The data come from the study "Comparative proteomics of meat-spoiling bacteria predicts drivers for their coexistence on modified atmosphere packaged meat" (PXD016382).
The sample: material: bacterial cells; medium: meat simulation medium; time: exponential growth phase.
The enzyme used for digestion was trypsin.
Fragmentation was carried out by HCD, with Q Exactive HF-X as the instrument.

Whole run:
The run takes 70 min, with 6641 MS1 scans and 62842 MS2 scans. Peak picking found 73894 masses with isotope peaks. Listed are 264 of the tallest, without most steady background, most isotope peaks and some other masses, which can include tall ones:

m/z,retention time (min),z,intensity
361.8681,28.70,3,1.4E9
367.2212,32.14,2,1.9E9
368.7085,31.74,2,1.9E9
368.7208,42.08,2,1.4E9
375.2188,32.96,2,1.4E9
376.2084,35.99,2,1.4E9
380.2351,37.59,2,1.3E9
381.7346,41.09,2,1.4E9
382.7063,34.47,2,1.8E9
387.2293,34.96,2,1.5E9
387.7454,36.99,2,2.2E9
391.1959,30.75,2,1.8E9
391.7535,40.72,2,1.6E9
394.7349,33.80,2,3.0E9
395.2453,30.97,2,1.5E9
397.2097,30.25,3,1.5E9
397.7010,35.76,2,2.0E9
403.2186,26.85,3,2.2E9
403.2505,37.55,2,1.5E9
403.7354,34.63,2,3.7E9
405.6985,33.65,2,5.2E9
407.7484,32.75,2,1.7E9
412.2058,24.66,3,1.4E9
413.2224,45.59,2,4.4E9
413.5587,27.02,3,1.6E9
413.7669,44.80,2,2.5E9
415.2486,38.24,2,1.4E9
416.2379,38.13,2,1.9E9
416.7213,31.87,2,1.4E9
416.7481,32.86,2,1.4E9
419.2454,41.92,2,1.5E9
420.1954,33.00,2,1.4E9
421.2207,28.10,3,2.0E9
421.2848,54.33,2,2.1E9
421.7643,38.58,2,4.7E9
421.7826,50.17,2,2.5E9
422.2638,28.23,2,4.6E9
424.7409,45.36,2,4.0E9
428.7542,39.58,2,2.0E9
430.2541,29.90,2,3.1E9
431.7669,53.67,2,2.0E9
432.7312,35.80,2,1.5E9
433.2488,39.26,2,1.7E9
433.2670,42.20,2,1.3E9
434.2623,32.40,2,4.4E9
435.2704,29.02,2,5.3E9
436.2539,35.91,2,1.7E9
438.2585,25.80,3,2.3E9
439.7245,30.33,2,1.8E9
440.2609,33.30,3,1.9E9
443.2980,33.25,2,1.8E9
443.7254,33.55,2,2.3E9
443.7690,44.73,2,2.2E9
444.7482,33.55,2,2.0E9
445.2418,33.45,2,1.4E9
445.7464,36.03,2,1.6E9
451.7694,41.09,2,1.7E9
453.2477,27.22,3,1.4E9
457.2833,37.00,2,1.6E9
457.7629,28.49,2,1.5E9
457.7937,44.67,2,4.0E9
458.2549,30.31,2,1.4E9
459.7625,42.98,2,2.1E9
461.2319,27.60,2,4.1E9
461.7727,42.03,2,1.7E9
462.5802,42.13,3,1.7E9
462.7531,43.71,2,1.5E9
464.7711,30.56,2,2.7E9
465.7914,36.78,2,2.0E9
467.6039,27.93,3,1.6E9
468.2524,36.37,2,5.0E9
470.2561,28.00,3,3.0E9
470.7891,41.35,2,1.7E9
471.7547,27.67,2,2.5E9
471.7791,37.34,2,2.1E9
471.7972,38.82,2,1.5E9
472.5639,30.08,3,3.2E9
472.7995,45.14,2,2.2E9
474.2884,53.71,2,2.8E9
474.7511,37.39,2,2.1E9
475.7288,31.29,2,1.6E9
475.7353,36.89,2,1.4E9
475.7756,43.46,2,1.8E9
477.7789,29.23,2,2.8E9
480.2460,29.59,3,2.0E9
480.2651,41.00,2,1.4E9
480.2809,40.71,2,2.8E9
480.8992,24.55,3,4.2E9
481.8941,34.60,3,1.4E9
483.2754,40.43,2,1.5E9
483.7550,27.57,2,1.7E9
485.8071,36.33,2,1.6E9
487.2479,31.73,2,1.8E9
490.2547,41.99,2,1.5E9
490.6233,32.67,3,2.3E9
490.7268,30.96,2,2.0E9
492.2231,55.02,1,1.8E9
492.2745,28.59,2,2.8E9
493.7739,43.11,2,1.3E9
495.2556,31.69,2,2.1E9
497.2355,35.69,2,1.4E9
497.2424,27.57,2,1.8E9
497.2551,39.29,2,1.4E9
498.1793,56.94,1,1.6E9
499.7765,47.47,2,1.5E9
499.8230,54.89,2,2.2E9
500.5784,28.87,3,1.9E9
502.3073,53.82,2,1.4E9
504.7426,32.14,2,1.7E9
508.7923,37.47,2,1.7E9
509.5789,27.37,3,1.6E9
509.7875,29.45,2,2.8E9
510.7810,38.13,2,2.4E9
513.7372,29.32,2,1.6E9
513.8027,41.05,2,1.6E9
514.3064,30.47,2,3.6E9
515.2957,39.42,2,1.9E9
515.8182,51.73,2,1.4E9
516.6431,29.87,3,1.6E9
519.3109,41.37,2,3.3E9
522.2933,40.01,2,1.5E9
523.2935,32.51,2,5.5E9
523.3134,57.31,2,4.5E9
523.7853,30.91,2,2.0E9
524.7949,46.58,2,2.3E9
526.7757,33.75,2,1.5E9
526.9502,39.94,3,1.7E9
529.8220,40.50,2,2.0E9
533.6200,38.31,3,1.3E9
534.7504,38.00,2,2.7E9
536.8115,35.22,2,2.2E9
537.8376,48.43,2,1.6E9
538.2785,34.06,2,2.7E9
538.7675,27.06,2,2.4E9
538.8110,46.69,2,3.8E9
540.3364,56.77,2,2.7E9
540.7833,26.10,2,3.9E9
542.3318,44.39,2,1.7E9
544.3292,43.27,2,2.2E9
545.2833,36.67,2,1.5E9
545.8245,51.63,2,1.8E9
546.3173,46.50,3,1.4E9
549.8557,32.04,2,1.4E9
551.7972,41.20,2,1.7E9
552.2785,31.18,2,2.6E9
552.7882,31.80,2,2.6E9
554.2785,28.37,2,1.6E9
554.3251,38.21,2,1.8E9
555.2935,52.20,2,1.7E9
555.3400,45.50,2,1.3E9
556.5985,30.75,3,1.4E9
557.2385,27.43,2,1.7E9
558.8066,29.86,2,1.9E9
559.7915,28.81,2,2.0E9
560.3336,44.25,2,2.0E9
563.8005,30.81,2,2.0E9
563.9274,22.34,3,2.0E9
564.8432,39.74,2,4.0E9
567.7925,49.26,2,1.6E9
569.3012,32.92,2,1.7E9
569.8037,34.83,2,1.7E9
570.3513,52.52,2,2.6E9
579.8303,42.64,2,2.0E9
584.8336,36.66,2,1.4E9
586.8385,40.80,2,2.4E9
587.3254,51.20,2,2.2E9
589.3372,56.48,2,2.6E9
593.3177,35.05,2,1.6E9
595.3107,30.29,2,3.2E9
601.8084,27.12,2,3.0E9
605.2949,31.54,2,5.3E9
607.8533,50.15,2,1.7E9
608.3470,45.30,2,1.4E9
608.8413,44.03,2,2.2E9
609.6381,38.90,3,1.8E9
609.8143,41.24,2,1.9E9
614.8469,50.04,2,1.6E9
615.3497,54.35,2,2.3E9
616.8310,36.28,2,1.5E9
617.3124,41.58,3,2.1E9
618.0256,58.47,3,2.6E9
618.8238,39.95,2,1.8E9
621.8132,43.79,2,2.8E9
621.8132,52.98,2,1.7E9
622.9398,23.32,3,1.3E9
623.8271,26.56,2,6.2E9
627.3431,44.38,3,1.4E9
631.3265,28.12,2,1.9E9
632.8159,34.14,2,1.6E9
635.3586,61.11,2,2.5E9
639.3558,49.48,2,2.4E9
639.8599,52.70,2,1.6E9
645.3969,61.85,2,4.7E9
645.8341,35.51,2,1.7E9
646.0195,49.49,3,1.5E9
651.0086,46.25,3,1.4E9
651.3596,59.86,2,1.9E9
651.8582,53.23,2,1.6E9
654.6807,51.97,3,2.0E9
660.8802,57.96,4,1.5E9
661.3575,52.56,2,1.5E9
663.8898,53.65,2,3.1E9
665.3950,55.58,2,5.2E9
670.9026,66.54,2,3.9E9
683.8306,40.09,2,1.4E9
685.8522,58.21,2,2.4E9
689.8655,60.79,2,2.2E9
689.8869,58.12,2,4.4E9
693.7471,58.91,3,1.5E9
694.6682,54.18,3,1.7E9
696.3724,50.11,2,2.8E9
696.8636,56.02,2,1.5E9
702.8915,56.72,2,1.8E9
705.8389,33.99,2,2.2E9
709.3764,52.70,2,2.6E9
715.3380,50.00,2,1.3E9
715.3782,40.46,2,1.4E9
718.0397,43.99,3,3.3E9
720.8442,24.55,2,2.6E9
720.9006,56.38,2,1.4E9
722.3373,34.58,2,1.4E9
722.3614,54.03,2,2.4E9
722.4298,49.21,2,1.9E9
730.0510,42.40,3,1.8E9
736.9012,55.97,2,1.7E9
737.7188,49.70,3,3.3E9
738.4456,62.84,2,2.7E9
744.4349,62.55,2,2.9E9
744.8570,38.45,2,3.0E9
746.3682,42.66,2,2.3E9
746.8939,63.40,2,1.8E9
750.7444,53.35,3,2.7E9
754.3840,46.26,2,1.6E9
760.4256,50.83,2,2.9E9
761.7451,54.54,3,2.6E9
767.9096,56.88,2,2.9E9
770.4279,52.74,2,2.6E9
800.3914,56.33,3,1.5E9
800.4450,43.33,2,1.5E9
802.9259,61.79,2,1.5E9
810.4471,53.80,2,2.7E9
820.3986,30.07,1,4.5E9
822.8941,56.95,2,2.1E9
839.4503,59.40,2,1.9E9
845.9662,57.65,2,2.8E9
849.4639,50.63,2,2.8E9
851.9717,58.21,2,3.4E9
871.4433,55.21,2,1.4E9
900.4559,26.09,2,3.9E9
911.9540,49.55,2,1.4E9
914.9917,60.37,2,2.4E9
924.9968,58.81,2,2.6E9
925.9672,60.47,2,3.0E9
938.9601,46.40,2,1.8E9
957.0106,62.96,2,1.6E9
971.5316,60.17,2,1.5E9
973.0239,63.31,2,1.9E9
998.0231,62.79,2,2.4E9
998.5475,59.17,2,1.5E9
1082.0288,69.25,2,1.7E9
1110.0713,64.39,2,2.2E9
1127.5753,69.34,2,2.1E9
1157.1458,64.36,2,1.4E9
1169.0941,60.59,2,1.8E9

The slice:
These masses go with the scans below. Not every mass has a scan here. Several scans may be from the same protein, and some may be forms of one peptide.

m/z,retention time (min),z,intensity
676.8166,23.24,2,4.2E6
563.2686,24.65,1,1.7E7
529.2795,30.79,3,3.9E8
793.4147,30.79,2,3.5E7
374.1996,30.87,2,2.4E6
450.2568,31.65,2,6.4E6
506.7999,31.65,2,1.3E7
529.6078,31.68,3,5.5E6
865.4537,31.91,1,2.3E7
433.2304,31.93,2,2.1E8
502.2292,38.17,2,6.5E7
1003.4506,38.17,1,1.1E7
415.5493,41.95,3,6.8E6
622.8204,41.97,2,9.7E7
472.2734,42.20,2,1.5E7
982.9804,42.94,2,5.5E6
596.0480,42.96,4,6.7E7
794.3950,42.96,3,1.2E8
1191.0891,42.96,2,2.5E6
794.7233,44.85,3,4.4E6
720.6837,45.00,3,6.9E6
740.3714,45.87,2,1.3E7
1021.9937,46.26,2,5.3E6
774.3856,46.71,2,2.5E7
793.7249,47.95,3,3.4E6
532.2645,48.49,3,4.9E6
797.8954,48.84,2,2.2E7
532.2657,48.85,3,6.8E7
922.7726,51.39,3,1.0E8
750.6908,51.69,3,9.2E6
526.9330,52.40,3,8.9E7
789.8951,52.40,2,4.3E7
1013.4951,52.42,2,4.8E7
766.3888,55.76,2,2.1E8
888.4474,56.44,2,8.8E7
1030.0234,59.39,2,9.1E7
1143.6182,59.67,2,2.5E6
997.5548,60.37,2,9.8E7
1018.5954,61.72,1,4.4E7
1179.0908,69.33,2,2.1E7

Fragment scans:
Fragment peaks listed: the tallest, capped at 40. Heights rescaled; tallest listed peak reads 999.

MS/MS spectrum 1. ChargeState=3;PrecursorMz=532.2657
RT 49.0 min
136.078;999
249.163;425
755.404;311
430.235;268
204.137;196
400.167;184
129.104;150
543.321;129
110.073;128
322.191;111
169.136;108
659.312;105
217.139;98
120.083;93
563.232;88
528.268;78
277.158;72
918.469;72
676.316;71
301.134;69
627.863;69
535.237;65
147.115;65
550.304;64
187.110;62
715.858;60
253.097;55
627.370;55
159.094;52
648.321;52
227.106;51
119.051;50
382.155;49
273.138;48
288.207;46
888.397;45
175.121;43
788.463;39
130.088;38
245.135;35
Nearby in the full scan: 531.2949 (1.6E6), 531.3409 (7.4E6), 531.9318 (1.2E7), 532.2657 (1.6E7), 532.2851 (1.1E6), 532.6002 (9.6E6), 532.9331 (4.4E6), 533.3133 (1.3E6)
Call: YLFDHYPDLPEGK selected as M+1
Match probability: 90%
Alternatives: none found
From: Ribonuclease 3 (rnc, A0AAW9KB63)
Marked peaks:
136.078 immonium Y
249.163 a2
755.404 y7
430.235 y4
204.137 y2
400.167 int. FDH
129.104 y1-H2O
543.321 y5
110.073 immonium H
659.312 y11^2
120.083 immonium F
563.232 int. FDHY
528.268 y9^2
277.158 b2
918.469 y8
676.316 b5
301.134 int. HY
147.115 y1
187.110 y2-NH3
715.858 y12^2
253.097 int. DH
648.321 a5
227.106 int. PE
273.138 int. HY-CO
130.088 y1-NH3

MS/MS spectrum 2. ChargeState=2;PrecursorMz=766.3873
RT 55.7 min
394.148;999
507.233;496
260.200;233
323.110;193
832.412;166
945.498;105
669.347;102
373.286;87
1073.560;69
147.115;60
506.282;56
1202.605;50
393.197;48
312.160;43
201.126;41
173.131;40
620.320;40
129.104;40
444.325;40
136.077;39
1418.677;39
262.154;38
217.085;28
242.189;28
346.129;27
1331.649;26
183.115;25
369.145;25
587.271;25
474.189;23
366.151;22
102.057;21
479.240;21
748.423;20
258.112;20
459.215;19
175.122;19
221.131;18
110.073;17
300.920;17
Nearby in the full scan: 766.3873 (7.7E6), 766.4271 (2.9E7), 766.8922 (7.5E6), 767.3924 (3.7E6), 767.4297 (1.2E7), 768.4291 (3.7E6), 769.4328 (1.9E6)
Call: ISEEQLYYLMSR
Match probability: 99%
Alternatives: none found
From: Fe-S cluster assembly protein SufB (sufB, A0AAW9K441)
Marked peaks:
832.412 y6
945.498 y7
669.347 y5
1073.560 y8
506.282 y4
1202.605 y9
393.197 y3
312.160 b3-H2O
201.126 b2
173.131 a2
136.077 immonium Y
1418.677 y11
262.154 y2
346.129 int. SEE
1331.649 y10
183.115 b2-H2O
587.271 b5
474.189 int. SEEQ
102.057 immonium E
459.215 b4
175.122 y1

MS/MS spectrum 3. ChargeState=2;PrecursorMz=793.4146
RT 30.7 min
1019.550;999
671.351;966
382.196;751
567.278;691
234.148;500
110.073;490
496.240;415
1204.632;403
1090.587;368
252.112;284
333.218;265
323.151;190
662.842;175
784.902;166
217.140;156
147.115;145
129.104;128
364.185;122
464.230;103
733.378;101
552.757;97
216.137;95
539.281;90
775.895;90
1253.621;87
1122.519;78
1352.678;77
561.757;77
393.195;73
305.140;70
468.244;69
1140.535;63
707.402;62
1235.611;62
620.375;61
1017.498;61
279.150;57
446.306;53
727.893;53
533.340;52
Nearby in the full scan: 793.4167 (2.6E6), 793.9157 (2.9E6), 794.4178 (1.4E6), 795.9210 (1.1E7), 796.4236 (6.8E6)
Call: MIHNAPNTSSSIVSK
Match probability: 99%
Alternatives: none found
From: Fe-S cluster assembly protein SufB (sufB, A0AAW9K441)
Marked peaks:
1019.550 y10
671.351 y13^2
382.196 b3
567.278 b5
234.148 y2
110.073 immonium H
496.240 b4
1204.632 y12
1090.587 y11
252.112 int. HN
333.218 y3
323.151 int. HNA
662.842 y13-NH3^2
784.902 precursor-NH3^2
217.140 a2
147.115 y1
129.104 y1-H2O
364.185 b3-H2O
216.137 y2-H2O
539.281 a5
1253.621 b12
1122.519 b11-H2O
1352.678 b13
561.757 b11-H2O^2
468.244 a4
1140.535 b11
707.402 y7
620.375 y6
446.306 y4
727.893 y14^2
533.340 y5

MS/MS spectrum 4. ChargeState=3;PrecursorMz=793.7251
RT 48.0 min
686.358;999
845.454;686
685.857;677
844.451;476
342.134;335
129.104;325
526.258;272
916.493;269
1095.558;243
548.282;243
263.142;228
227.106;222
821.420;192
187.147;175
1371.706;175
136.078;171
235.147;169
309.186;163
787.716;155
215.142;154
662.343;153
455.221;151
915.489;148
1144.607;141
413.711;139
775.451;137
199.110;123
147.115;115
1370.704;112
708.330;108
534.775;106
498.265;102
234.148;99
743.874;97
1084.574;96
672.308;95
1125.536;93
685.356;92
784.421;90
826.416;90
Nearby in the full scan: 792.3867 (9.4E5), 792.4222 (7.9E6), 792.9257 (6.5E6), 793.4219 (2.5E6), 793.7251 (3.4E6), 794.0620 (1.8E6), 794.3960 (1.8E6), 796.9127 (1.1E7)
Call: KSEGSISHIEC[Carbamidomethyl]DTIIMDDLSK selected as M+1
Match probability: 90%
Alternatives: none found
From: Fe-S cluster assembly protein SufB (sufB, A0AAW9K441)
Marked peaks:
129.104 y1-H2O
526.258 b10-NH3^2
916.493 y8-H2O
821.420 y7
787.716 precursor-NH3^3
413.711 b8^2
199.110 b2-NH3
147.115 y1
708.330 y6
534.775 b10^2
234.148 y2
672.308 b12^2
1125.536 y20^2
826.416 b8

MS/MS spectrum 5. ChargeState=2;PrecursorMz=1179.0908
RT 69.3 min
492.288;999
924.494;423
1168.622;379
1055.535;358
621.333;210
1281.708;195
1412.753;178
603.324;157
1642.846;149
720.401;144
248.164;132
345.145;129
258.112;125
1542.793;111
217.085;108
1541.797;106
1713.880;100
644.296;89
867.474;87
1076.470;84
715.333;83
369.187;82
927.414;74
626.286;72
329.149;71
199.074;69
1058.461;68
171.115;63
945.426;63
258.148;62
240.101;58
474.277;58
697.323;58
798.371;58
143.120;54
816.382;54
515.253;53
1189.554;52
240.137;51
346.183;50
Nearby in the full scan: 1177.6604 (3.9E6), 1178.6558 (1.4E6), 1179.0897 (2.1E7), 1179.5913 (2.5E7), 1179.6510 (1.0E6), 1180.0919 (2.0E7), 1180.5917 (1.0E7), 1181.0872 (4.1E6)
Call: GLSEQEATEMIIMGFVEPFTK
Match probability: 99%
Alternatives: none found
From: Fe-S cluster assembly protein SufB (sufB, A0AAW9K441)
Marked peaks:
492.288 y4
924.494 y8
1168.622 y10
1055.535 y9
621.333 y5
1281.708 y11
1412.753 y12
603.324 y5-H2O
1642.846 y14
720.401 y6
248.164 y2
345.145 int. SEQ
258.112 int. EQ
1542.793 y13 M+1
217.085 int. SE
1541.797 y13
1713.880 y15
644.296 b6
867.474 y7
1076.470 b10
715.333 b7
927.414 b9-H2O
626.286 b6-H2O
329.149 int. QEA
199.074 int. SE-H2O
1058.461 b10-H2O
171.115 b2
945.426 b9
258.148 b3
240.101 int. EQ-H2O
474.277 y4-H2O
697.323 b7-H2O
798.371 b8-H2O
143.120 a2
816.382 b8
515.253 b5
1189.554 b11
240.137 b3-H2O
346.183 int. PFT

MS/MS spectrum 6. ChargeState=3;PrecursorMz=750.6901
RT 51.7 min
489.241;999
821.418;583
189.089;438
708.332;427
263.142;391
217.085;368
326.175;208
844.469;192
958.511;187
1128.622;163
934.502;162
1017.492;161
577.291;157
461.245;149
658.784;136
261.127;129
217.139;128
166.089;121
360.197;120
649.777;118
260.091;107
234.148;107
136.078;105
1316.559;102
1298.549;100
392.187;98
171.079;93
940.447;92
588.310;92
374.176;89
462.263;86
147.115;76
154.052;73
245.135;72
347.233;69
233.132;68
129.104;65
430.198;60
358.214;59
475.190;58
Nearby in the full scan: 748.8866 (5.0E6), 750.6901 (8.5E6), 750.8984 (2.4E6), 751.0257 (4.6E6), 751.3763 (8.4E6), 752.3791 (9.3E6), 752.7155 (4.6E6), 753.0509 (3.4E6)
Call: SEGSISHIEC[Carbamidomethyl]DTIIMDDLSK
Match probability: 99%
Alternatives: none found
From: Fe-S cluster assembly protein SufB (sufB, A0AAW9K441)
Marked peaks:
821.418 y7
189.089 a2
708.332 y6
217.085 b2
934.502 y8
1017.492 y18^2
577.291 y5
658.784 b12^2
217.139 int. IM-CO
649.777 b12-H2O^2
234.148 y2
1316.559 b12
1298.549 b12-H2O
940.447 b9
462.263 y4
147.115 y1
245.135 int. IM
347.233 y3
129.104 y1-H2O
475.190 int. IMDD

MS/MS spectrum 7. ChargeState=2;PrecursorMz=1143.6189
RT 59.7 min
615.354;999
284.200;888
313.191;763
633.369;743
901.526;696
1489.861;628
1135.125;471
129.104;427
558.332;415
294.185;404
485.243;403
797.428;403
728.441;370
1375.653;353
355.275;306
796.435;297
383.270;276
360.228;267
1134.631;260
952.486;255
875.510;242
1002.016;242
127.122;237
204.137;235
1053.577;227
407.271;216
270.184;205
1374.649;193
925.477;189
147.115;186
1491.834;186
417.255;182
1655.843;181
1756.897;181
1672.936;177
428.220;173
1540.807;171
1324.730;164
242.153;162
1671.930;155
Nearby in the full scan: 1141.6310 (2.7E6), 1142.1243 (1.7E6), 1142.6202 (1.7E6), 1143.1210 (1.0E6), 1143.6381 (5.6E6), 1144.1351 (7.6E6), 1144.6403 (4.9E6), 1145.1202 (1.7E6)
Call: LGIVFTDTDSALKEYPELFK
Match probability: 99%
Alternatives: none found
From: Fe-S cluster assembly protein SufB (sufB, A0AAW9K441)
Marked peaks:
615.354 y5-H2O
284.200 b3
633.369 y5
129.104 y1-H2O
294.185 y2
355.275 a4
796.435 y6
383.270 b4
952.486 y16^2
1002.016 y17^2
1053.577 y8
407.271 y3
270.184 int. GIV
925.477 y7
147.115 y1
417.255 int. GIVF
1655.843 y14
1756.897 y15
1540.807 y13
1324.730 y11
Another precursor seems to contribute: AGLQDPSKPLGSFLFLGPTGVGK/2 at m/z 1143.64, with y2 204.137, b3 242.153, y4 360.228, b5 485.243, y6 558.332, y8 728.441, b8 797.428, y9 875.510, y15 1489.861, b16 1671.930

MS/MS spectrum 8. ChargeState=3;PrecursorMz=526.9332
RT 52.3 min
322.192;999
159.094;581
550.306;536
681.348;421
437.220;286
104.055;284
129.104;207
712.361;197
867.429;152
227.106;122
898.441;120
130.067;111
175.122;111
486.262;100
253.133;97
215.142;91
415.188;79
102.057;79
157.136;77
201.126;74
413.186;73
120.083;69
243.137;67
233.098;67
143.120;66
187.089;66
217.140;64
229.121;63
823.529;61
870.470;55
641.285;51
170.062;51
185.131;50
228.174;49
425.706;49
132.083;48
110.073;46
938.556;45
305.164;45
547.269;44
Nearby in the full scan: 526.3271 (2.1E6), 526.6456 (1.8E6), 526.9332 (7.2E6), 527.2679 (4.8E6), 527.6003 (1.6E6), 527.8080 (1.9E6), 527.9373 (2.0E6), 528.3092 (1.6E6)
Call: VKEEPEWMLDFR
Match probability: 99%
Alternatives: none found
From: Fe-S cluster assembly protein SufB (sufB, A0AAW9K441)
Marked peaks:
322.192 y2
159.094 immonium W
550.306 y4
681.348 y5
437.220 y3
104.055 immonium M
712.361 b6
867.429 y6
227.106 int. EP
898.441 b7
175.122 y1
486.262 b4
102.057 immonium E
201.126 int. LD-CO
413.186 int. PEW
120.083 immonium F
229.121 int. LD
228.174 b2
425.706 y6-NH3^2
305.164 y2-NH3
547.269 y8^2

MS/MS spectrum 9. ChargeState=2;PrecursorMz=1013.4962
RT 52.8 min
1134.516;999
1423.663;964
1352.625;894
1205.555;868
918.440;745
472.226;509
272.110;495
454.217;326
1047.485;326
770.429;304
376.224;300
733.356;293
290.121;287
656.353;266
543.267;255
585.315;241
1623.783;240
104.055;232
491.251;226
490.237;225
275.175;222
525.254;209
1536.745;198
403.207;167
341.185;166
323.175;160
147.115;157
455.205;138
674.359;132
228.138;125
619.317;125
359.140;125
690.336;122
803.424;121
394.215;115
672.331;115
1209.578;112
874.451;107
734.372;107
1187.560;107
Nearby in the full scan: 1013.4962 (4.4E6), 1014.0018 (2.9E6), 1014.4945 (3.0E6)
Call: GTMLSIAFASEGQNQDTGAK
Match probability: 99%
Alternatives: none found
From: Fe-S cluster assembly protein SufB (sufB, A0AAW9K441)
Marked peaks:
1134.516 y11
1423.663 y14
1352.625 y13
1205.555 y12
918.440 y9
472.226 b5-H2O
272.110 b3-H2O
1047.485 y10
376.224 y4
733.356 y7
290.121 b3
656.353 b7-H2O
585.315 b6-H2O
1623.783 y16
104.055 immonium M
491.251 y5
490.237 b5
275.175 y3
1536.745 y15
403.207 b4
147.115 y1
674.359 b7
619.317 y6
803.424 b8-H2O

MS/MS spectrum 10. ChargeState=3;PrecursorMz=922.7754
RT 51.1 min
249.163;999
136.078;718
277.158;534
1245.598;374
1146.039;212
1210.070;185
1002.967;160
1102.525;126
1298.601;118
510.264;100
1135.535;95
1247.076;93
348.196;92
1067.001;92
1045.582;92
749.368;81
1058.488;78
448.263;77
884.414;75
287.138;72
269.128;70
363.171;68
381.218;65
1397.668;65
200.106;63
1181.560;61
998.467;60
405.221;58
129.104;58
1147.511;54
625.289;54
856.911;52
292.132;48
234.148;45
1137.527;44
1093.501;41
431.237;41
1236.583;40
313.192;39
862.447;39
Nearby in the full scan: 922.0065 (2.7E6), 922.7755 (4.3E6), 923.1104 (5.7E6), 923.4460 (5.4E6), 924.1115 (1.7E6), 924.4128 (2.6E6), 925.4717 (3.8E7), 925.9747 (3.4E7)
Call: YLAGASAQYESEVVYHNMKDEFSK
Match probability: 99%
Alternatives: none found
From: Fe-S cluster assembly protein SufB (sufB, A0AAW9K441)
Marked peaks:
249.163 a2
136.078 immonium Y
277.158 b2
1245.598 y22^2
1146.039 y19^2
1210.070 y21^2
1002.967 y16^2
1102.525 y18^2
1298.601 y10
510.264 y4
1135.535 y9
348.196 b3
1067.001 y17^2
1058.488 y17-NH3^2
287.138 int. SAQ
269.128 int. SAQ-H2O
363.171 int. AQY
381.218 y3
1397.668 y11
200.106 int. AQ
1181.560 y20^2
998.467 y8
405.221 b4
129.104 y1-H2O
625.289 y5
856.911 y14^2
292.132 int. QY
234.148 y2
1137.527 y19-NH3^2
1093.501 y18-H2O^2
1236.583 y22-H2O^2
313.192 int. LAGA

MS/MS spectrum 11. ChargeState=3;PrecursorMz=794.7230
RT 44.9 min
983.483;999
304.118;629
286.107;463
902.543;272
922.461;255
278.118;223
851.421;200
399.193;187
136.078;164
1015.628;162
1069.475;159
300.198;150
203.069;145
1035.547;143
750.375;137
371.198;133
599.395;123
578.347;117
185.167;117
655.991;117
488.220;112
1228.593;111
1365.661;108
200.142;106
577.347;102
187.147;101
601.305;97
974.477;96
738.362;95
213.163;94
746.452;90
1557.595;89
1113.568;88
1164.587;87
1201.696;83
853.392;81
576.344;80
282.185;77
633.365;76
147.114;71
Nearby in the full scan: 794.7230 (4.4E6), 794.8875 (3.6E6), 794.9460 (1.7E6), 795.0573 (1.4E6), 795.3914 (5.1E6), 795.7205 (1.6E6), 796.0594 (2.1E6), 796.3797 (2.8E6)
Call: SDTIPFNEIHN[Deamidated]SNVSLEHEAK
Match probability: 85%
Alternatives: none found
From: Fe-S cluster assembly protein SufB (sufB, A0AAW9K441)
Marked peaks:
983.483 y17^2
304.118 b3
286.107 b3-H2O
399.193 b4-H2O
300.198 int. VSL
203.069 b2
488.220 int. PFNE
1228.593 y11
1365.661 y12
200.142 y2-H2O
601.305 int. PFNEI
974.477 y17-H2O^2
738.362 int. PFNEIH
1113.568 y10
282.185 int. VSL-H2O
147.114 y1

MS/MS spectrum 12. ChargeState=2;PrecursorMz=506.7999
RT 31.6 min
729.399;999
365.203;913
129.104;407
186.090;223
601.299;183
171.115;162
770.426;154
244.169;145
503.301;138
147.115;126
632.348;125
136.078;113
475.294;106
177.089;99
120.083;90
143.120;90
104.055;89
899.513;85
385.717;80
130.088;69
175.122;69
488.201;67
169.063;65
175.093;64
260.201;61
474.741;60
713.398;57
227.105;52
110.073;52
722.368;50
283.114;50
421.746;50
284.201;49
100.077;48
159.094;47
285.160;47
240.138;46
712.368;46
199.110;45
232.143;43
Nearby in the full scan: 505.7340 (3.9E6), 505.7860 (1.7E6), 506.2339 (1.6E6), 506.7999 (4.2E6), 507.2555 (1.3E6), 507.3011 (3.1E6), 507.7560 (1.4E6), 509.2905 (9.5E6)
Call: IGIPEAERK
Match probability: 98%
Alternatives: none found
From: Fe-S cluster assembly protein SufB (sufB, A0AAW9K441)
Marked peaks:
729.399 y6
365.203 y6^2
129.104 y1-H2O
171.115 b2
503.301 y4
147.115 y1
632.348 y5
143.120 a2
899.513 y8
130.088 y1-NH3
227.105 int. PE
421.746 y7^2
284.201 b3
712.368 y6-NH3
199.110 int. PE-CO

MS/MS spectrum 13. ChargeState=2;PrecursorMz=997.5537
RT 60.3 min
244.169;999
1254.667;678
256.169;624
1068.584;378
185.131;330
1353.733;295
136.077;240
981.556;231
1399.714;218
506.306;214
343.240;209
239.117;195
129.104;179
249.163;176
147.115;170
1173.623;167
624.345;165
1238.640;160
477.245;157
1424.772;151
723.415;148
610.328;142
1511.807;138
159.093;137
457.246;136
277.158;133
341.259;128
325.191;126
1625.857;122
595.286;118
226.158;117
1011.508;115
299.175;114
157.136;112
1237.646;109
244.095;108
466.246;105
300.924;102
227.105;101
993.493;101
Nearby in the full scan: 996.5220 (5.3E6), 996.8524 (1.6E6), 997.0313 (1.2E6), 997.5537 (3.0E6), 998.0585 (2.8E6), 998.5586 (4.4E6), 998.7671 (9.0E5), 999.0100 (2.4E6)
Call: LAALNSAVWSGGTFIYVPK
Match probability: 99%
Alternatives: none found
From: Fe-S cluster assembly protein SufB (sufB, A0AAW9K441)
Marked peaks:
244.169 y2
1254.667 y11
256.169 b3
1068.584 y10
185.131 b2
1353.733 y12
136.077 immonium Y
981.556 y9
506.306 y4
343.240 y3
129.104 y1-H2O
249.163 int. IY-CO
147.115 y1
624.345 b7-NH3
1238.640 y11-NH3 M+1
1424.772 y13
723.415 b8-NH3
1511.807 y14
159.093 immonium W
277.158 int. IY
1625.857 y15
226.158 y2-H2O
299.175 int. ALN
157.136 a2
1237.646 y11-NH3

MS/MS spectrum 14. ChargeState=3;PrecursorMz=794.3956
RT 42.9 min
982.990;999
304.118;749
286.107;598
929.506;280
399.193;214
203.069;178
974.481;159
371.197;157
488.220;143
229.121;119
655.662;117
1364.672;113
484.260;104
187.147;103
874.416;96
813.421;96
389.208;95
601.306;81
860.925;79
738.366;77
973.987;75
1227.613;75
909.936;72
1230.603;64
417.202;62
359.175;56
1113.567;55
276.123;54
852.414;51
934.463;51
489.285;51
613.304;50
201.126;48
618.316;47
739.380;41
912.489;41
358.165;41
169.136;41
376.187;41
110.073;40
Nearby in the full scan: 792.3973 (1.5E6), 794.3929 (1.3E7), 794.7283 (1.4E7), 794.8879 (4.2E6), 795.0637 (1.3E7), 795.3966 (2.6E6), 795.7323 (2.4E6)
Compared with scan 11, the neutral mass is about 0.98 Da lighter. The peaks in common include that scan's b2, b3 and y10. Moved by the same mass, divided by the ion's charge: that scan's y11 to 1227.613, y12 to 1364.672, y17^2 to 982.990.
Call: SDTIPFNEIHNSNVSLEHEAK
Match probability: 99%
Alternatives: none found
From: Fe-S cluster assembly protein SufB (sufB, A0AAW9K441)
Marked peaks:
982.990 y17^2
304.118 b3
286.107 b3-H2O
399.193 b4-H2O
203.069 b2
974.481 y17-NH3^2
488.220 int. PFNE
1364.672 y12
484.260 y4
813.421 y7
389.208 a4
601.306 int. PFNEI
860.925 y15^2
738.366 int. PFNEIH
973.987 y17-H2O^2
1227.613 y11
417.202 b4
359.175 int. PFN
1113.567 y10
276.123 a3
852.414 y15-NH3^2
934.463 y16^2
613.304 y5
201.126 y2-NH3
739.380 y13^2
912.489 y8
110.073 immonium H
Another precursor seems to contribute: LDENGEPTLELNDK/2 at m/z 793.90, with b2 229.121, b3 358.165, y3 376.187, y5 618.316, y8 929.506

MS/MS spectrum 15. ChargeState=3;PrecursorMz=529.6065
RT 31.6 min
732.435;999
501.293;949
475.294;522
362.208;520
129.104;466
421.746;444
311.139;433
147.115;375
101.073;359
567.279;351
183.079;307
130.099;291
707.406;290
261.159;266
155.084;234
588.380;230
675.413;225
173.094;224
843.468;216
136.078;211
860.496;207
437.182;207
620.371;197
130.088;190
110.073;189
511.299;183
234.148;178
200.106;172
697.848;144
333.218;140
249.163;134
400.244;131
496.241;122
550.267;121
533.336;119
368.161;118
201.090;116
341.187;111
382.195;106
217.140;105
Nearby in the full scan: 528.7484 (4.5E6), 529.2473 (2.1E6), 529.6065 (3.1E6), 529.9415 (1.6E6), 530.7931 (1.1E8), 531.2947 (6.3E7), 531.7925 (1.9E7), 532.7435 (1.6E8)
Relative to scan 3, this peptide measures about 0.98 Da heavier. The peaks in common include scan 3's b4, b5, y1, y2, y3, y5, y6 and y7.
Call: MIHNAPN[Deamidated]TSSSIVSK
Match probability: 95%
Alternatives: none found
From: Fe-S cluster assembly protein SufB (sufB, A0AAW9K441)
Marked peaks:
129.104 y1-H2O
147.115 y1
567.279 b5
707.406 y7
620.371 y6
130.088 y1-NH3
110.073 immonium H
234.148 y2
333.218 y3
496.241 b4
533.336 y5
382.195 b3
217.140 a2

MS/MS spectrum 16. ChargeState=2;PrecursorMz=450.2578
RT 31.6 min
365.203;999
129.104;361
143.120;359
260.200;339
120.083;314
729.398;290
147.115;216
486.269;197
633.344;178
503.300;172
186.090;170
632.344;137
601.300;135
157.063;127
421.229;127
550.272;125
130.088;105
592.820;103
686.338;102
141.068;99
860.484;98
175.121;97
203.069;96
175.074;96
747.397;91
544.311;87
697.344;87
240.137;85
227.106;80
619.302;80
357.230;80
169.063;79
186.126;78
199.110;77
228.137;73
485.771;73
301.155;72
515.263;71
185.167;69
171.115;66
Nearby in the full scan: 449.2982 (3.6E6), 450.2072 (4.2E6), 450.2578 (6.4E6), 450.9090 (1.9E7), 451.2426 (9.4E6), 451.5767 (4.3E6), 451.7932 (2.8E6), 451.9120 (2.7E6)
Compared with scan 12, this peptide measures about 113.08 Da lighter. The two peak together, so the shorter may have broken off the longer in the ion source. Recurring here: scan 12's y1, y4, y5, y6 and y6^2. Shifted by that mass: that scan's b3 to 171.115 (b2 here).
Call: GIPEAERK
Match probability: 98%
Alternatives: none found
From: Fe-S cluster assembly protein SufB (sufB, A0AAW9K441)
Marked peaks:
365.203 y6^2
129.104 y1-H2O
143.120 a2
729.398 y6
147.115 y1
486.269 y4-NH3
503.300 y4
632.344 y5
130.088 y1-NH3
227.106 int. PE
199.110 int. PE-CO
171.115 b2

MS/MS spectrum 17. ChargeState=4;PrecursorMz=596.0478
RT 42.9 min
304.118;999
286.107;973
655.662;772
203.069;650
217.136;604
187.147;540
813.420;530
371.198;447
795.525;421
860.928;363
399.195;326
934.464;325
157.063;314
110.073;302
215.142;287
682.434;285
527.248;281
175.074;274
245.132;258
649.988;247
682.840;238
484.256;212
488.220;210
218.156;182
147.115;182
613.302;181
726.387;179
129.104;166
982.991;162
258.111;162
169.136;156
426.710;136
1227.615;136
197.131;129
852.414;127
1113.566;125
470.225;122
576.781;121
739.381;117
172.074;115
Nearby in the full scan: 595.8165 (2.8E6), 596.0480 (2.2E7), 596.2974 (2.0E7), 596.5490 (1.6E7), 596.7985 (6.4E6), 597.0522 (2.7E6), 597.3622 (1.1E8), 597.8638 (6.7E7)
Same neutral mass as scan 14, at another charge and at about the same time. Shared peaks include that scan's y5, y7, y10, y11, y13^2, y15^2, y16^2 and y17^2.
Call: SDTIPFNEIHNSNVSLEHEAK
Match probability: 99%
Alternatives: none found
From: Fe-S cluster assembly protein SufB (sufB, A0AAW9K441)
Marked peaks:
304.118 b3
286.107 b3-H2O
655.662 y17^3
203.069 b2
217.136 int. PF-CO
187.147 int. TI-CO
813.420 y7
860.928 y15^2
399.195 b4-H2O
934.464 y16^2
110.073 immonium H
215.142 int. TI
175.074 a2
245.132 int. PF
682.840 y12^2
484.256 y4
488.220 int. PFNE
218.156 y2
147.115 y1
613.302 y5
726.387 y6
129.104 y1-H2O
982.991 y17^2
1227.615 y11
197.131 int. TI-H2O
852.414 y15-NH3^2
1113.566 y10
739.381 y13^2

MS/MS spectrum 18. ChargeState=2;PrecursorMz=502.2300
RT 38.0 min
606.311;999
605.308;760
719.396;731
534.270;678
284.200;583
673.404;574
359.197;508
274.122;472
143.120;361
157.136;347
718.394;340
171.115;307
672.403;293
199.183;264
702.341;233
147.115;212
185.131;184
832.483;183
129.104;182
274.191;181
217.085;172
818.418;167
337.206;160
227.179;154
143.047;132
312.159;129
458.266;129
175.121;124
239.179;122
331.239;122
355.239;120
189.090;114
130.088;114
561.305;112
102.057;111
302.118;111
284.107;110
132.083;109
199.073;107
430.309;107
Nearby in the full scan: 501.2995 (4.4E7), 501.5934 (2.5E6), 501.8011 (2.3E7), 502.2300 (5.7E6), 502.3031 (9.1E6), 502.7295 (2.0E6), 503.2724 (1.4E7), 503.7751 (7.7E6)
Call: DWEDVPDK
Match probability: 98%
Alternatives: none found
From: Fe-S cluster assembly protein SufB (sufB, A0AAW9K441)
Marked peaks:
359.197 y3
274.122 a2
702.341 y6
147.115 y1
129.104 y1-H2O
458.266 y4
130.088 y1-NH3
102.057 immonium E
302.118 b2
284.107 b2-H2O
Another precursor seems to contribute: GIILAGGSGTR/2 at m/z 501.30, with b2 171.115, y1 175.121, b3 284.200, y6 534.270, y7 605.308, y8 718.394

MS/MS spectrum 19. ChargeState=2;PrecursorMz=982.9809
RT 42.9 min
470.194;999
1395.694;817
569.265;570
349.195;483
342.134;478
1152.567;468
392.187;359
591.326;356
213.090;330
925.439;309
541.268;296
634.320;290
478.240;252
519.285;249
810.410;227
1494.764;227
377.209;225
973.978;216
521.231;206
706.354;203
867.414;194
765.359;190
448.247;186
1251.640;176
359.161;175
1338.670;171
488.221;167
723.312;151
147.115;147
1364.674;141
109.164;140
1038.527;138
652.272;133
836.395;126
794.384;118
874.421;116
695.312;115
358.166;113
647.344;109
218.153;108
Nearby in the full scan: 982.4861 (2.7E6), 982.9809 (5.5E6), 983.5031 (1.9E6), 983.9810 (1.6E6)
Call: PFNEIHNSNVSLEHEAK
Match probability: 65%
Alternatives: none found
From: Fe-S cluster assembly protein SufB (sufB, A0AAW9K441), if the peptide is right
Marked peaks:
1152.567 b10
973.978 precursor-H2O^2
488.221 b4
147.115 y1
1364.674 y12
874.421 b15^2
218.153 y2

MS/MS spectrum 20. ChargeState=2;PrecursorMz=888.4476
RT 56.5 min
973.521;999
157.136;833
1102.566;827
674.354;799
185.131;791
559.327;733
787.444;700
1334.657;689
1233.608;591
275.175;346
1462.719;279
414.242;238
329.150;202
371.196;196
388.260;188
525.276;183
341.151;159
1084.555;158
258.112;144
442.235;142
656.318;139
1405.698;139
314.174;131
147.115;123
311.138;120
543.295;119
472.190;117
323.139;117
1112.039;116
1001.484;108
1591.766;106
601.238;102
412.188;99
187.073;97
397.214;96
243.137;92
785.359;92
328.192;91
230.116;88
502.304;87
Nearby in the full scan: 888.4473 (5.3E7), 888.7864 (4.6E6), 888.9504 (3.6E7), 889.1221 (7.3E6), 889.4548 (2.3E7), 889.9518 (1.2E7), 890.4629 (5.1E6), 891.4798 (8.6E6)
Call: ALEGATMEWIDGNLGAK
Match probability: 99%
Alternatives: none found
From: Fe-S cluster assembly protein SufB (sufB, A0AAW9K441)
Marked peaks:
973.521 y9
157.136 a2
1102.566 y10
674.354 y7
185.131 b2
559.327 y6
787.444 y8
1334.657 y12
1233.608 y11
275.175 y3
1462.719 y14
414.242 a5
371.196 b4
388.260 y4
525.276 b6-H2O
1084.555 y10-H2O
258.112 int. EGA
442.235 b5
656.318 b7-H2O
1405.698 y13
314.174 b3
147.115 y1
1591.766 y15
187.073 int. EG
243.137 int. LE
785.359 b8-H2O
230.116 int. GAT
502.304 y5

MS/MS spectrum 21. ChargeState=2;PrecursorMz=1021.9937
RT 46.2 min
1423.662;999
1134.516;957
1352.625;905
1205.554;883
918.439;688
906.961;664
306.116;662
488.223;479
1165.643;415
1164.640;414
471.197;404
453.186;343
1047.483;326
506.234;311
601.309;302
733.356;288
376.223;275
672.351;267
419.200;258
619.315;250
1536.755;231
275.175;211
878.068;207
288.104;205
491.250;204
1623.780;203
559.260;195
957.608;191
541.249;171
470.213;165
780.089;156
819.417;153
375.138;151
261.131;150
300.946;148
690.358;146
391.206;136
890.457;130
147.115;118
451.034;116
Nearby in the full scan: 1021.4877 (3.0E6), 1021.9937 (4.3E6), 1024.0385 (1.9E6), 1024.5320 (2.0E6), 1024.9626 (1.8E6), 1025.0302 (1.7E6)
Call: GTM[Oxidation]LSIAFASEGQNQDTGAK selected as M+1
Match probability: 99%
Alternatives: none found
From: Fe-S cluster assembly protein SufB (sufB, A0AAW9K441)
Marked peaks:
1423.662 b14
1134.516 y11
1352.625 y13
1205.554 y12
918.439 y9
306.116 b3
488.223 b5-H2O
1047.483 y10
506.234 b5
601.309 b6-H2O
733.356 y7
376.223 y4
672.351 b7-H2O
419.200 b4
619.315 b6
1536.755 y15
275.175 y3
288.104 b3-H2O
491.250 y5
1623.780 y16
819.417 b8-H2O
261.131 int. M[Oxidation]L
690.358 b7
391.206 a4
890.457 b9-H2O
147.115 y1

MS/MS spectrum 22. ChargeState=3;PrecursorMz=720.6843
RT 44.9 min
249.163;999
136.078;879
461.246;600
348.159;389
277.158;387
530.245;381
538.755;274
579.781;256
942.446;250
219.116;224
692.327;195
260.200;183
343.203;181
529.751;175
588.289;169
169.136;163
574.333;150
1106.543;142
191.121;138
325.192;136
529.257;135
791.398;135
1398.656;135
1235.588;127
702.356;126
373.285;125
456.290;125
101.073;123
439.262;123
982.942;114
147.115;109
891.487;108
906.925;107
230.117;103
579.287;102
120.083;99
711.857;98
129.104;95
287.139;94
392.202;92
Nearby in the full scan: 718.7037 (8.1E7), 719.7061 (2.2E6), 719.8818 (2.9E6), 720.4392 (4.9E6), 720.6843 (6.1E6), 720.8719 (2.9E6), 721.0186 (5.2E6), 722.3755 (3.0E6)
Compared with scan 10, the neutral mass is about 606.27 Da lighter. Recurring here: that scan's b2. Moved by the same mass, divided by the ion's charge: scan 10's y8 to 392.202 (y3 here), y9 to 529.257 (y4 here), y10 to 692.327 (y5 here), y11 to 791.398 (y6 here), y21^2 to 906.925 (y16^2 here).
Call: YLAGASAQYESEVVYHNMK
Match probability: 99%
Alternatives: none found
From: Fe-S cluster assembly protein SufB (sufB, A0AAW9K441)
Marked peaks:
249.163 a2
136.078 immonium Y
277.158 b2
942.446 y17^2
692.327 y5
1106.543 y9
529.257 y4
791.398 y6
1398.656 y11
1235.588 y10
101.073 immonium Q
147.115 y1
906.925 y16^2
230.117 int. ASA
129.104 y1-H2O
287.139 int. SAQ
392.202 y3

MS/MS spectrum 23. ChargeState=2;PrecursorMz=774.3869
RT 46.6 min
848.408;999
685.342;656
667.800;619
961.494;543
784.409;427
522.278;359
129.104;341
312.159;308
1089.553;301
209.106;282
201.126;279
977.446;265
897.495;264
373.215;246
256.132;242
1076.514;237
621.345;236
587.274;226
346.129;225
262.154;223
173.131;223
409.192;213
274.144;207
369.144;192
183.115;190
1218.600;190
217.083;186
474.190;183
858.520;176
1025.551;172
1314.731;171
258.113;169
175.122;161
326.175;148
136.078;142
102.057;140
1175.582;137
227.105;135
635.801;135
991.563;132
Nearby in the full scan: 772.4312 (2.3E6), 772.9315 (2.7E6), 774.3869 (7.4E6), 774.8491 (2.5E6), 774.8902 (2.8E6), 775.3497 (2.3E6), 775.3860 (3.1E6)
Compared with scan 2, the neutral mass is about 16.00 Da heavier. Shared peaks include scan 2's b2, b5, y1 and y2. Shifted by that mass: scan 2's y3 to 409.192, y4 to 522.278, y5 to 685.342, y6 to 848.408, y7 to 961.494.
Call: ISEEQLYYLM[Oxidation]SR
Match probability: 99%
Alternatives: none found
From: Fe-S cluster assembly protein SufB (sufB, A0AAW9K441)
Marked peaks:
848.408 y6
685.342 y5
961.494 y7
784.409 y6-CH4SO
522.278 y4
312.159 b3-H2O
1089.553 y8
201.126 b2
897.495 y7-CH4SO
621.345 y5-CH4SO
587.274 b5
346.129 int. SEE
262.154 y2
173.131 a2
409.192 y3
183.115 b2-H2O
1218.600 y9
217.083 int. SE
474.190 int. SEEQ
1025.551 y8-CH4SO
258.113 int. EQ
175.122 y1
136.078 immonium Y
102.057 immonium E
Another precursor seems to contribute: SSVVVVGTQWGDEGK/2 at m/z 774.40, with b3 274.144, b4 373.215, y9 977.446, y10 1076.514, y11 1175.582

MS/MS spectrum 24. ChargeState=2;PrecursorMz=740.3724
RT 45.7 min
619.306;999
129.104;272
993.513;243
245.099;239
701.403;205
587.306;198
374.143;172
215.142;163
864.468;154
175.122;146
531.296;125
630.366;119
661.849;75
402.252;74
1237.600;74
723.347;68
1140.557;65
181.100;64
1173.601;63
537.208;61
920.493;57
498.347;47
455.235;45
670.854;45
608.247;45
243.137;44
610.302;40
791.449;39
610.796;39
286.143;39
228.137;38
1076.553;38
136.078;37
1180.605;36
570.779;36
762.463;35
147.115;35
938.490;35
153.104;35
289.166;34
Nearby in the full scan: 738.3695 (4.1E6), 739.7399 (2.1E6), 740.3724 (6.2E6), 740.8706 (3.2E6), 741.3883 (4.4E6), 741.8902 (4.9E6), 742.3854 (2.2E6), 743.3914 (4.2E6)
Call: ELPM[Oxidation]EYAVELNR
Match probability: 99%
Alternatives: none found
From: Fe-S cluster assembly protein SufB (sufB, A0AAW9K441)
Marked peaks:
619.306 y10^2
993.513 y8
245.099 int. PM[Oxidation]
701.403 y6
587.306 y10-CH4SO^2
374.143 int. PM[Oxidation]E
215.142 a2
864.468 y7
175.122 y1
531.296 y4
630.366 y5
402.252 y3
1237.600 y10
1140.557 y9
1173.601 y10-CH4SO
537.208 int. PM[Oxidation]EY
608.247 int. PM[Oxidation]EYA
243.137 b2
610.302 y10-H2O^2
610.796 y10-NH3^2
228.137 int. LN
1076.553 y9-CH4SO
136.078 immonium Y
570.779 y9^2
289.166 y2

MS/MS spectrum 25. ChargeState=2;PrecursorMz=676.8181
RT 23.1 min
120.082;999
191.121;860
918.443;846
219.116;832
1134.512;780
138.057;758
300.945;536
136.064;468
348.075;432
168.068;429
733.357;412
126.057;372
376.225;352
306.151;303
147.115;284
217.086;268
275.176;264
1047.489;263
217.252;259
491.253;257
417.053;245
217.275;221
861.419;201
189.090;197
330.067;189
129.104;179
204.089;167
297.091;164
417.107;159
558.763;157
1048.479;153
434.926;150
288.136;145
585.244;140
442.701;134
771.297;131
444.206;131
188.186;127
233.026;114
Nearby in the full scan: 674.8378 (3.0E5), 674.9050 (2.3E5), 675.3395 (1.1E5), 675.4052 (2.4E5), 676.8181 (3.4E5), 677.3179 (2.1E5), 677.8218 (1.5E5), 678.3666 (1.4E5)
Compared with scan 9, the neutral mass is about 673.36 Da lighter. Recurring here: scan 9's y1, y3, y4, y5, y7, y9, y10 and y11.
Call: FASEGQNQDTGAK
Match probability: 99%
Alternatives: none found
From: Fe-S cluster assembly protein SufB (sufB, A0AAW9K441)
Marked peaks:
120.082 immonium F
191.121 a2
918.443 y9
219.116 b2
1134.512 y11
733.357 y7
376.225 y4
306.151 b3
147.115 y1
217.086 int. SE
275.176 y3
1047.489 y10
491.253 y5
861.419 y8
189.090 int. SE-CO
129.104 y1-H2O
558.763 y11-H2O^2
288.136 b3-H2O

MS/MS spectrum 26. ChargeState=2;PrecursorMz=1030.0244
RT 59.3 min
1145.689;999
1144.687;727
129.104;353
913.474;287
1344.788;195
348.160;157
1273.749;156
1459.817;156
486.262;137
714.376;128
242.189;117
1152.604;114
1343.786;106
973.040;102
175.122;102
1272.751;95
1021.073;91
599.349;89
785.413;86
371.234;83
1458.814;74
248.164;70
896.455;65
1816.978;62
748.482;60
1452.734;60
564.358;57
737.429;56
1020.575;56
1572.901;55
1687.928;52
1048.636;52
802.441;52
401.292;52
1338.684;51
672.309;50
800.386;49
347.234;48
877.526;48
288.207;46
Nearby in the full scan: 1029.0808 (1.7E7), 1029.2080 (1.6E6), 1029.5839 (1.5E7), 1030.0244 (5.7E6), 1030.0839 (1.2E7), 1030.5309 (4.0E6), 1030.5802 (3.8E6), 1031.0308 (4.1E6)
Call: YTTIQNWSDNVYNLVTK
Match probability: 90%
Alternatives: none found
From: Fe-S cluster assembly protein SufB (sufB, A0AAW9K441)
Marked peaks:
129.104 y1-H2O
348.160 b3-H2O
1152.604 y10
248.164 y2
1452.734 y12
737.429 y6
1338.684 y11
347.234 y3
Another precursor seems to contribute: IKEDLDAQPGLEALYLLR/2 at m/z 1029.08, with y1 175.122, b2 242.189, y2 288.207, b3 371.234, y3 401.292, b4 486.262, y4 564.358, b5 599.349, b6 714.376, y6 748.482, b7 785.413, y7 877.526, b8 913.474, y10 1144.687, y11 1272.751, y12 1343.786, y13 1458.814

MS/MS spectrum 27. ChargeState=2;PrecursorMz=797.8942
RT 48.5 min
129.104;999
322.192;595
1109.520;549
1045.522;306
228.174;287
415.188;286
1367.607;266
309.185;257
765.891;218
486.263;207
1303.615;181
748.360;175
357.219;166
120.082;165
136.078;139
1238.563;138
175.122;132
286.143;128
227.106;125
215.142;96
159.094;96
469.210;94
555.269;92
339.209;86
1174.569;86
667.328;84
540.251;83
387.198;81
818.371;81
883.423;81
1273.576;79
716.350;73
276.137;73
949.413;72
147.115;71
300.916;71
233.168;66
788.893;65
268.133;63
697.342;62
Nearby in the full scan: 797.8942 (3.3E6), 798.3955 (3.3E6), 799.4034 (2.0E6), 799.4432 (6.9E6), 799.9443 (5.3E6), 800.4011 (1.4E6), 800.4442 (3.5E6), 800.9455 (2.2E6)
Relative to scan 8, this peptide measures about 16.00 Da heavier. Recurring here: that scan's b2, b4, y1 and y2. Moved by the same mass, divided by the ion's charge: scan 8's y5 to 697.342, y6 to 883.423, y8^2 to 555.269.
Call: VKEEPEWM[Oxidation]LDFR
Match probability: 99%
Alternatives: none found
From: Fe-S cluster assembly protein SufB (sufB, A0AAW9K441)
Marked peaks:
322.192 y2
1109.520 y8
1045.522 y8-CH4SO
228.174 b2
1367.607 y10
765.891 precursor-CH4SO^2
486.263 b4
1303.615 y10-CH4SO
748.360 y11^2
357.219 b3
120.082 immonium F
1238.563 y9
175.122 y1
227.106 int. EP
159.094 immonium W
555.269 y8^2
339.209 b3-H2O
1174.569 y9-CH4SO
883.423 y6
1273.576 b10
788.893 precursor-H2O^2
697.342 y5

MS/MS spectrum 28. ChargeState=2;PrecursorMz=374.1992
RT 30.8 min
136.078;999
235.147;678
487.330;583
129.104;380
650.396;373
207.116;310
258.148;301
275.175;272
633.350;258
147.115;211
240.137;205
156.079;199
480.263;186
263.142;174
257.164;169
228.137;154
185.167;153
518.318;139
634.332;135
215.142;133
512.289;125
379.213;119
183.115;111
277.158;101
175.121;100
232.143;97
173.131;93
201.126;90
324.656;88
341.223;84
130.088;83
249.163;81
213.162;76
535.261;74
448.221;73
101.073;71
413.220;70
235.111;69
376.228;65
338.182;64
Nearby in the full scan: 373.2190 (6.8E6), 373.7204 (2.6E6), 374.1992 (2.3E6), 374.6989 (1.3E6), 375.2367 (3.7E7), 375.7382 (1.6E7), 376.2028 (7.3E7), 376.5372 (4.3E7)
Call: GQ[Ammonia-loss]VTFGR
Match probability: 40%
Alternatives: none found
From: Fe-S cluster assembly protein SufB (sufB, A0AAW9K441), if the peptide is right
Marked peaks:
240.137 a3
480.263 y4
379.213 y3
175.121 y1
232.143 y2

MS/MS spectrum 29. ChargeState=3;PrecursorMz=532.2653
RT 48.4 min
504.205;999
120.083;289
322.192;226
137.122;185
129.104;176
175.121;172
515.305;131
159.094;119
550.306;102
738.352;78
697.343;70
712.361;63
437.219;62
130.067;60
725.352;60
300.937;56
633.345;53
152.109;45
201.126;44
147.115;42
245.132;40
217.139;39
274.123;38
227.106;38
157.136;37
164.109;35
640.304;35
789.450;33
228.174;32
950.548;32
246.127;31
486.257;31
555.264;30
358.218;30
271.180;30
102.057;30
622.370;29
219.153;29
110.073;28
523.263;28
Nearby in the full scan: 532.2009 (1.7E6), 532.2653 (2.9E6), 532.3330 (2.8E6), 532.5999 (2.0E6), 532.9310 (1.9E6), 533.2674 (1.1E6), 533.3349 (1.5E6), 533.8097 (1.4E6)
The same neutral mass as scan 27, at another charge and at about the same time. The peaks in common include scan 27's b2, y1, y2, y5 and y8^2.
Call: VKEEPEWM[Oxidation]LDFR
Match probability: 99%
Alternatives: none found
From: Fe-S cluster assembly protein SufB (sufB, A0AAW9K441)
Marked peaks:
120.083 immonium F
322.192 y2
175.121 y1
159.094 immonium W
550.306 y4
697.343 y5
712.361 b6
437.219 y3
633.345 y5-CH4SO
228.174 b2
555.264 y8^2
102.057 immonium E
523.263 y8-CH4SO^2

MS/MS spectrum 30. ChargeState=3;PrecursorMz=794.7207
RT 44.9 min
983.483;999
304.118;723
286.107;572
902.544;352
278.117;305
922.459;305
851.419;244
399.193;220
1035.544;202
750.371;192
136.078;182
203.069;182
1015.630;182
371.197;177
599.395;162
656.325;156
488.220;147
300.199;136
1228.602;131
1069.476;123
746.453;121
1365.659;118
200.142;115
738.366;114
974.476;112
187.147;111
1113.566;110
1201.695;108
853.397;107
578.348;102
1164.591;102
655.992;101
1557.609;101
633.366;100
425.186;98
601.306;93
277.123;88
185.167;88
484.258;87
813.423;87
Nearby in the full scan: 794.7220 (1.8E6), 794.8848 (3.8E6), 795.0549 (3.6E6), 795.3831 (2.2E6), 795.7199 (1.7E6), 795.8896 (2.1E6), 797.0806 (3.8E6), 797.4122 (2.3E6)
Same precursor as scan 11 and at about the same time. Shared peaks include scan 11's b2, b3, y10, y11, y12 and y17^2.
Call: SDTIPFNEIHN[Deamidated]SNVSLEHEAK
Match probability: 85%
Alternatives: none found
From: Fe-S cluster assembly protein SufB (sufB, A0AAW9K441)
Marked peaks:
983.483 y17^2
304.118 b3
286.107 b3-H2O
399.193 b4-H2O
203.069 b2
488.220 int. PFNE
1228.602 y11
1365.659 y12
200.142 y2-H2O
738.366 int. PFNEIH
974.476 y17-H2O^2
1113.566 y10
601.306 int. PFNEI
484.258 y4
813.423 y7

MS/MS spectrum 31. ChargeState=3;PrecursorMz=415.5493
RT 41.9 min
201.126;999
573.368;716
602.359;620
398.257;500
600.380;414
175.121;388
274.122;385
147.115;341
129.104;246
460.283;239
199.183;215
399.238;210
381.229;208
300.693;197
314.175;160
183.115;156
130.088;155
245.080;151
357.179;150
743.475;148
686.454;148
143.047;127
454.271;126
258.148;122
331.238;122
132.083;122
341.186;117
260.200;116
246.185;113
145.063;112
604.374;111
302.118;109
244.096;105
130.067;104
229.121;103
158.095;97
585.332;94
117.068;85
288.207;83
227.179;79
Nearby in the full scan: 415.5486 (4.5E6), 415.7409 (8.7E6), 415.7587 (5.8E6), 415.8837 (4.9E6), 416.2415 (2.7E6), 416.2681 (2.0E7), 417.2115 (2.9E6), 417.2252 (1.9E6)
Compared with scan 18, the neutral mass is about 241.18 Da heavier. Shared peaks include that scan's b2 and y1. Moved by the same mass: scan 18's y3 to 600.380 (y5 here).
Call: DWEDVPDKIK
Match probability: 90%
Alternatives: none found
From: Fe-S cluster assembly protein SufB (sufB, A0AAW9K441)
Marked peaks:
600.380 y5
274.122 a2
147.115 y1
129.104 y1-H2O
300.693 y5^2
130.088 y1-NH3
260.200 y2
302.118 b2

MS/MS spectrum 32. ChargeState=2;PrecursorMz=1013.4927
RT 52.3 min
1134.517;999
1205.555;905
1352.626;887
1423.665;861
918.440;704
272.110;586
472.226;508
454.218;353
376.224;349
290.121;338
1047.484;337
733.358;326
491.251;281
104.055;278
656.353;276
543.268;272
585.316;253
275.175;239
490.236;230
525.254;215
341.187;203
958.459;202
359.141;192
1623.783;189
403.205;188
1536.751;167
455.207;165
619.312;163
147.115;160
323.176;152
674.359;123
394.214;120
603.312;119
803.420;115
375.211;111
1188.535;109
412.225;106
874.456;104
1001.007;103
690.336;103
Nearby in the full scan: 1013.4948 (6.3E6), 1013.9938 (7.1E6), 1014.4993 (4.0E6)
Same precursor as scan 9 and at about the same time. Recurring here: scan 9's y9, y10, y11, y12, y13, y14, y15 and y16.
Call: GTMLSIAFASEGQNQDTGAK
Match probability: 99%
Alternatives: none found
From: Fe-S cluster assembly protein SufB (sufB, A0AAW9K441)
Marked peaks:
1134.517 y11
1205.555 y12
1352.626 y13
1423.665 y14
918.440 y9
272.110 b3-H2O
472.226 b5-H2O
376.224 y4
290.121 b3
1047.484 y10
733.358 y7
491.251 y5
104.055 immonium M
656.353 b7-H2O
585.316 b6-H2O
275.175 y3
490.236 b5
1623.783 y16
403.205 b4
1536.751 y15
619.312 y6
147.115 y1
674.359 b7
803.420 b8-H2O
375.211 a4
1188.535 y12-NH3
874.456 b9-H2O

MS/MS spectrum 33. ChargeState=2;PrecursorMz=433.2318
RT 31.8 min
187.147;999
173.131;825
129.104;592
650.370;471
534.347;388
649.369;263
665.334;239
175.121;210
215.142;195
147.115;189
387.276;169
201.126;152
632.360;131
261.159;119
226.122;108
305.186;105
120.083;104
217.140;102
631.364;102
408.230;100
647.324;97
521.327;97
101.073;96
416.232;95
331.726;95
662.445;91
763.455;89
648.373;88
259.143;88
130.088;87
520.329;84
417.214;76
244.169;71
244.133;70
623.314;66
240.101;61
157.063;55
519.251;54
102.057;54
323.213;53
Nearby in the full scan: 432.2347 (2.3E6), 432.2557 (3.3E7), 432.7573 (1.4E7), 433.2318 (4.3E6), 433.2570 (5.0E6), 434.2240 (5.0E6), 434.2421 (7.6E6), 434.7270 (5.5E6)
Call: SLEQFNK
Match probability: 99%
Alternatives: none found
From: Fe-S cluster assembly protein SufB (sufB, A0AAW9K441)
Marked peaks:
173.131 a2
129.104 y1-H2O
665.334 y5
147.115 y1
201.126 b2
261.159 y2
120.083 immonium F
408.230 y3
647.324 y5-H2O
101.073 immonium Q
130.088 y1-NH3
244.133 y2-NH3
102.057 immonium E

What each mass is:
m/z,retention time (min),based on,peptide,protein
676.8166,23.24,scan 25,FASEGQNQDTGAK,sufB
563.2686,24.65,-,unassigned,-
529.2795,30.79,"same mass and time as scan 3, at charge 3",MIHNAPNTSSSIVSK,sufB
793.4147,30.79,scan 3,MIHNAPNTSSSIVSK,sufB
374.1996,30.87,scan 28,GQ[Ammonia-loss]VTFGR (only a guess),"sufB, if the peptide is right"
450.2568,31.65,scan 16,GIPEAERK,sufB
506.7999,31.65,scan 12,IGIPEAERK,sufB
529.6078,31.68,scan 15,MIHNAPN[Deamidated]TSSSIVSK,sufB
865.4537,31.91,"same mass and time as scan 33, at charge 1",SLEQFNK,sufB
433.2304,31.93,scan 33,SLEQFNK,sufB
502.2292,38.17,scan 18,DWEDVPDK,sufB
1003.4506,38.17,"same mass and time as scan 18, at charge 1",DWEDVPDK,sufB
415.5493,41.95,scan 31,DWEDVPDKIK,sufB
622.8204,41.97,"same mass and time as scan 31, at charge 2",DWEDVPDKIK,sufB
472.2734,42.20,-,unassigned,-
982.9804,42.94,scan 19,PFNEIHNSNVSLEHEAK (uncertain),"sufB, if the peptide is right"
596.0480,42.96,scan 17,SDTIPFNEIHNSNVSLEHEAK,sufB
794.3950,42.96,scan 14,SDTIPFNEIHNSNVSLEHEAK,sufB
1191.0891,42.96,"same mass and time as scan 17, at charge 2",SDTIPFNEIHNSNVSLEHEAK,sufB
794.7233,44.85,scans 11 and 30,SDTIPFNEIHN[Deamidated]SNVSLEHEAK,sufB
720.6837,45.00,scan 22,YLAGASAQYESEVVYHNMK,sufB
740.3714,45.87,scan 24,ELPM[Oxidation]EYAVELNR,sufB
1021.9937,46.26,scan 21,GTM[Oxidation]LSIAFASEGQNQDTGAK selected as M+1,sufB
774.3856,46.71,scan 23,ISEEQLYYLM[Oxidation]SR,sufB
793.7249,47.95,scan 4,KSEGSISHIEC[Carbamidomethyl]DTIIMDDLSK selected as M+1,sufB
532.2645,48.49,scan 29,VKEEPEWM[Oxidation]LDFR,sufB
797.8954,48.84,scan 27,VKEEPEWM[Oxidation]LDFR,sufB
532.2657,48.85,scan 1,YLFDHYPDLPEGK selected as M+1,rnc
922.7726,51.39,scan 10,YLAGASAQYESEVVYHNMKDEFSK,sufB
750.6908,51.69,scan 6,SEGSISHIEC[Carbamidomethyl]DTIIMDDLSK,sufB
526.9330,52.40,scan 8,VKEEPEWMLDFR,sufB
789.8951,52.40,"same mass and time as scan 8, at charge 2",VKEEPEWMLDFR,sufB
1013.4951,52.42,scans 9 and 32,GTMLSIAFASEGQNQDTGAK,sufB
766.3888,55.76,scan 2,ISEEQLYYLMSR,sufB
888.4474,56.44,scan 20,ALEGATMEWIDGNLGAK,sufB
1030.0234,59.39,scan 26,YTTIQNWSDNVYNLVTK,sufB
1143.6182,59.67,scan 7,LGIVFTDTDSALKEYPELFK,sufB
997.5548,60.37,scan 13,LAALNSAVWSGGTFIYVPK,sufB
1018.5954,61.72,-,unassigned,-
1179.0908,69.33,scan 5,GLSEQEATEMIIMGFVEPFTK,sufB

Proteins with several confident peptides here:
- Scans 2, 3, 4, 5, 6, 7, 8, 9, 10, 11, 12, 13, 14, 15, 16, 17, 18, 20, 21, 22, 23, 24, 25, 26, 27, 29, 30, 31, 32 and 33: 21 peptides of Fe-S cluster assembly protein SufB (sufB, A0AAW9K441). These scans cover residues 45-56, 59-65, 96-105, 111-163, 177-195, 263-279, 283-299, 316-350, 370-411 and 415-459 of its 470 residues. Scans 19 and 28 may belong here too.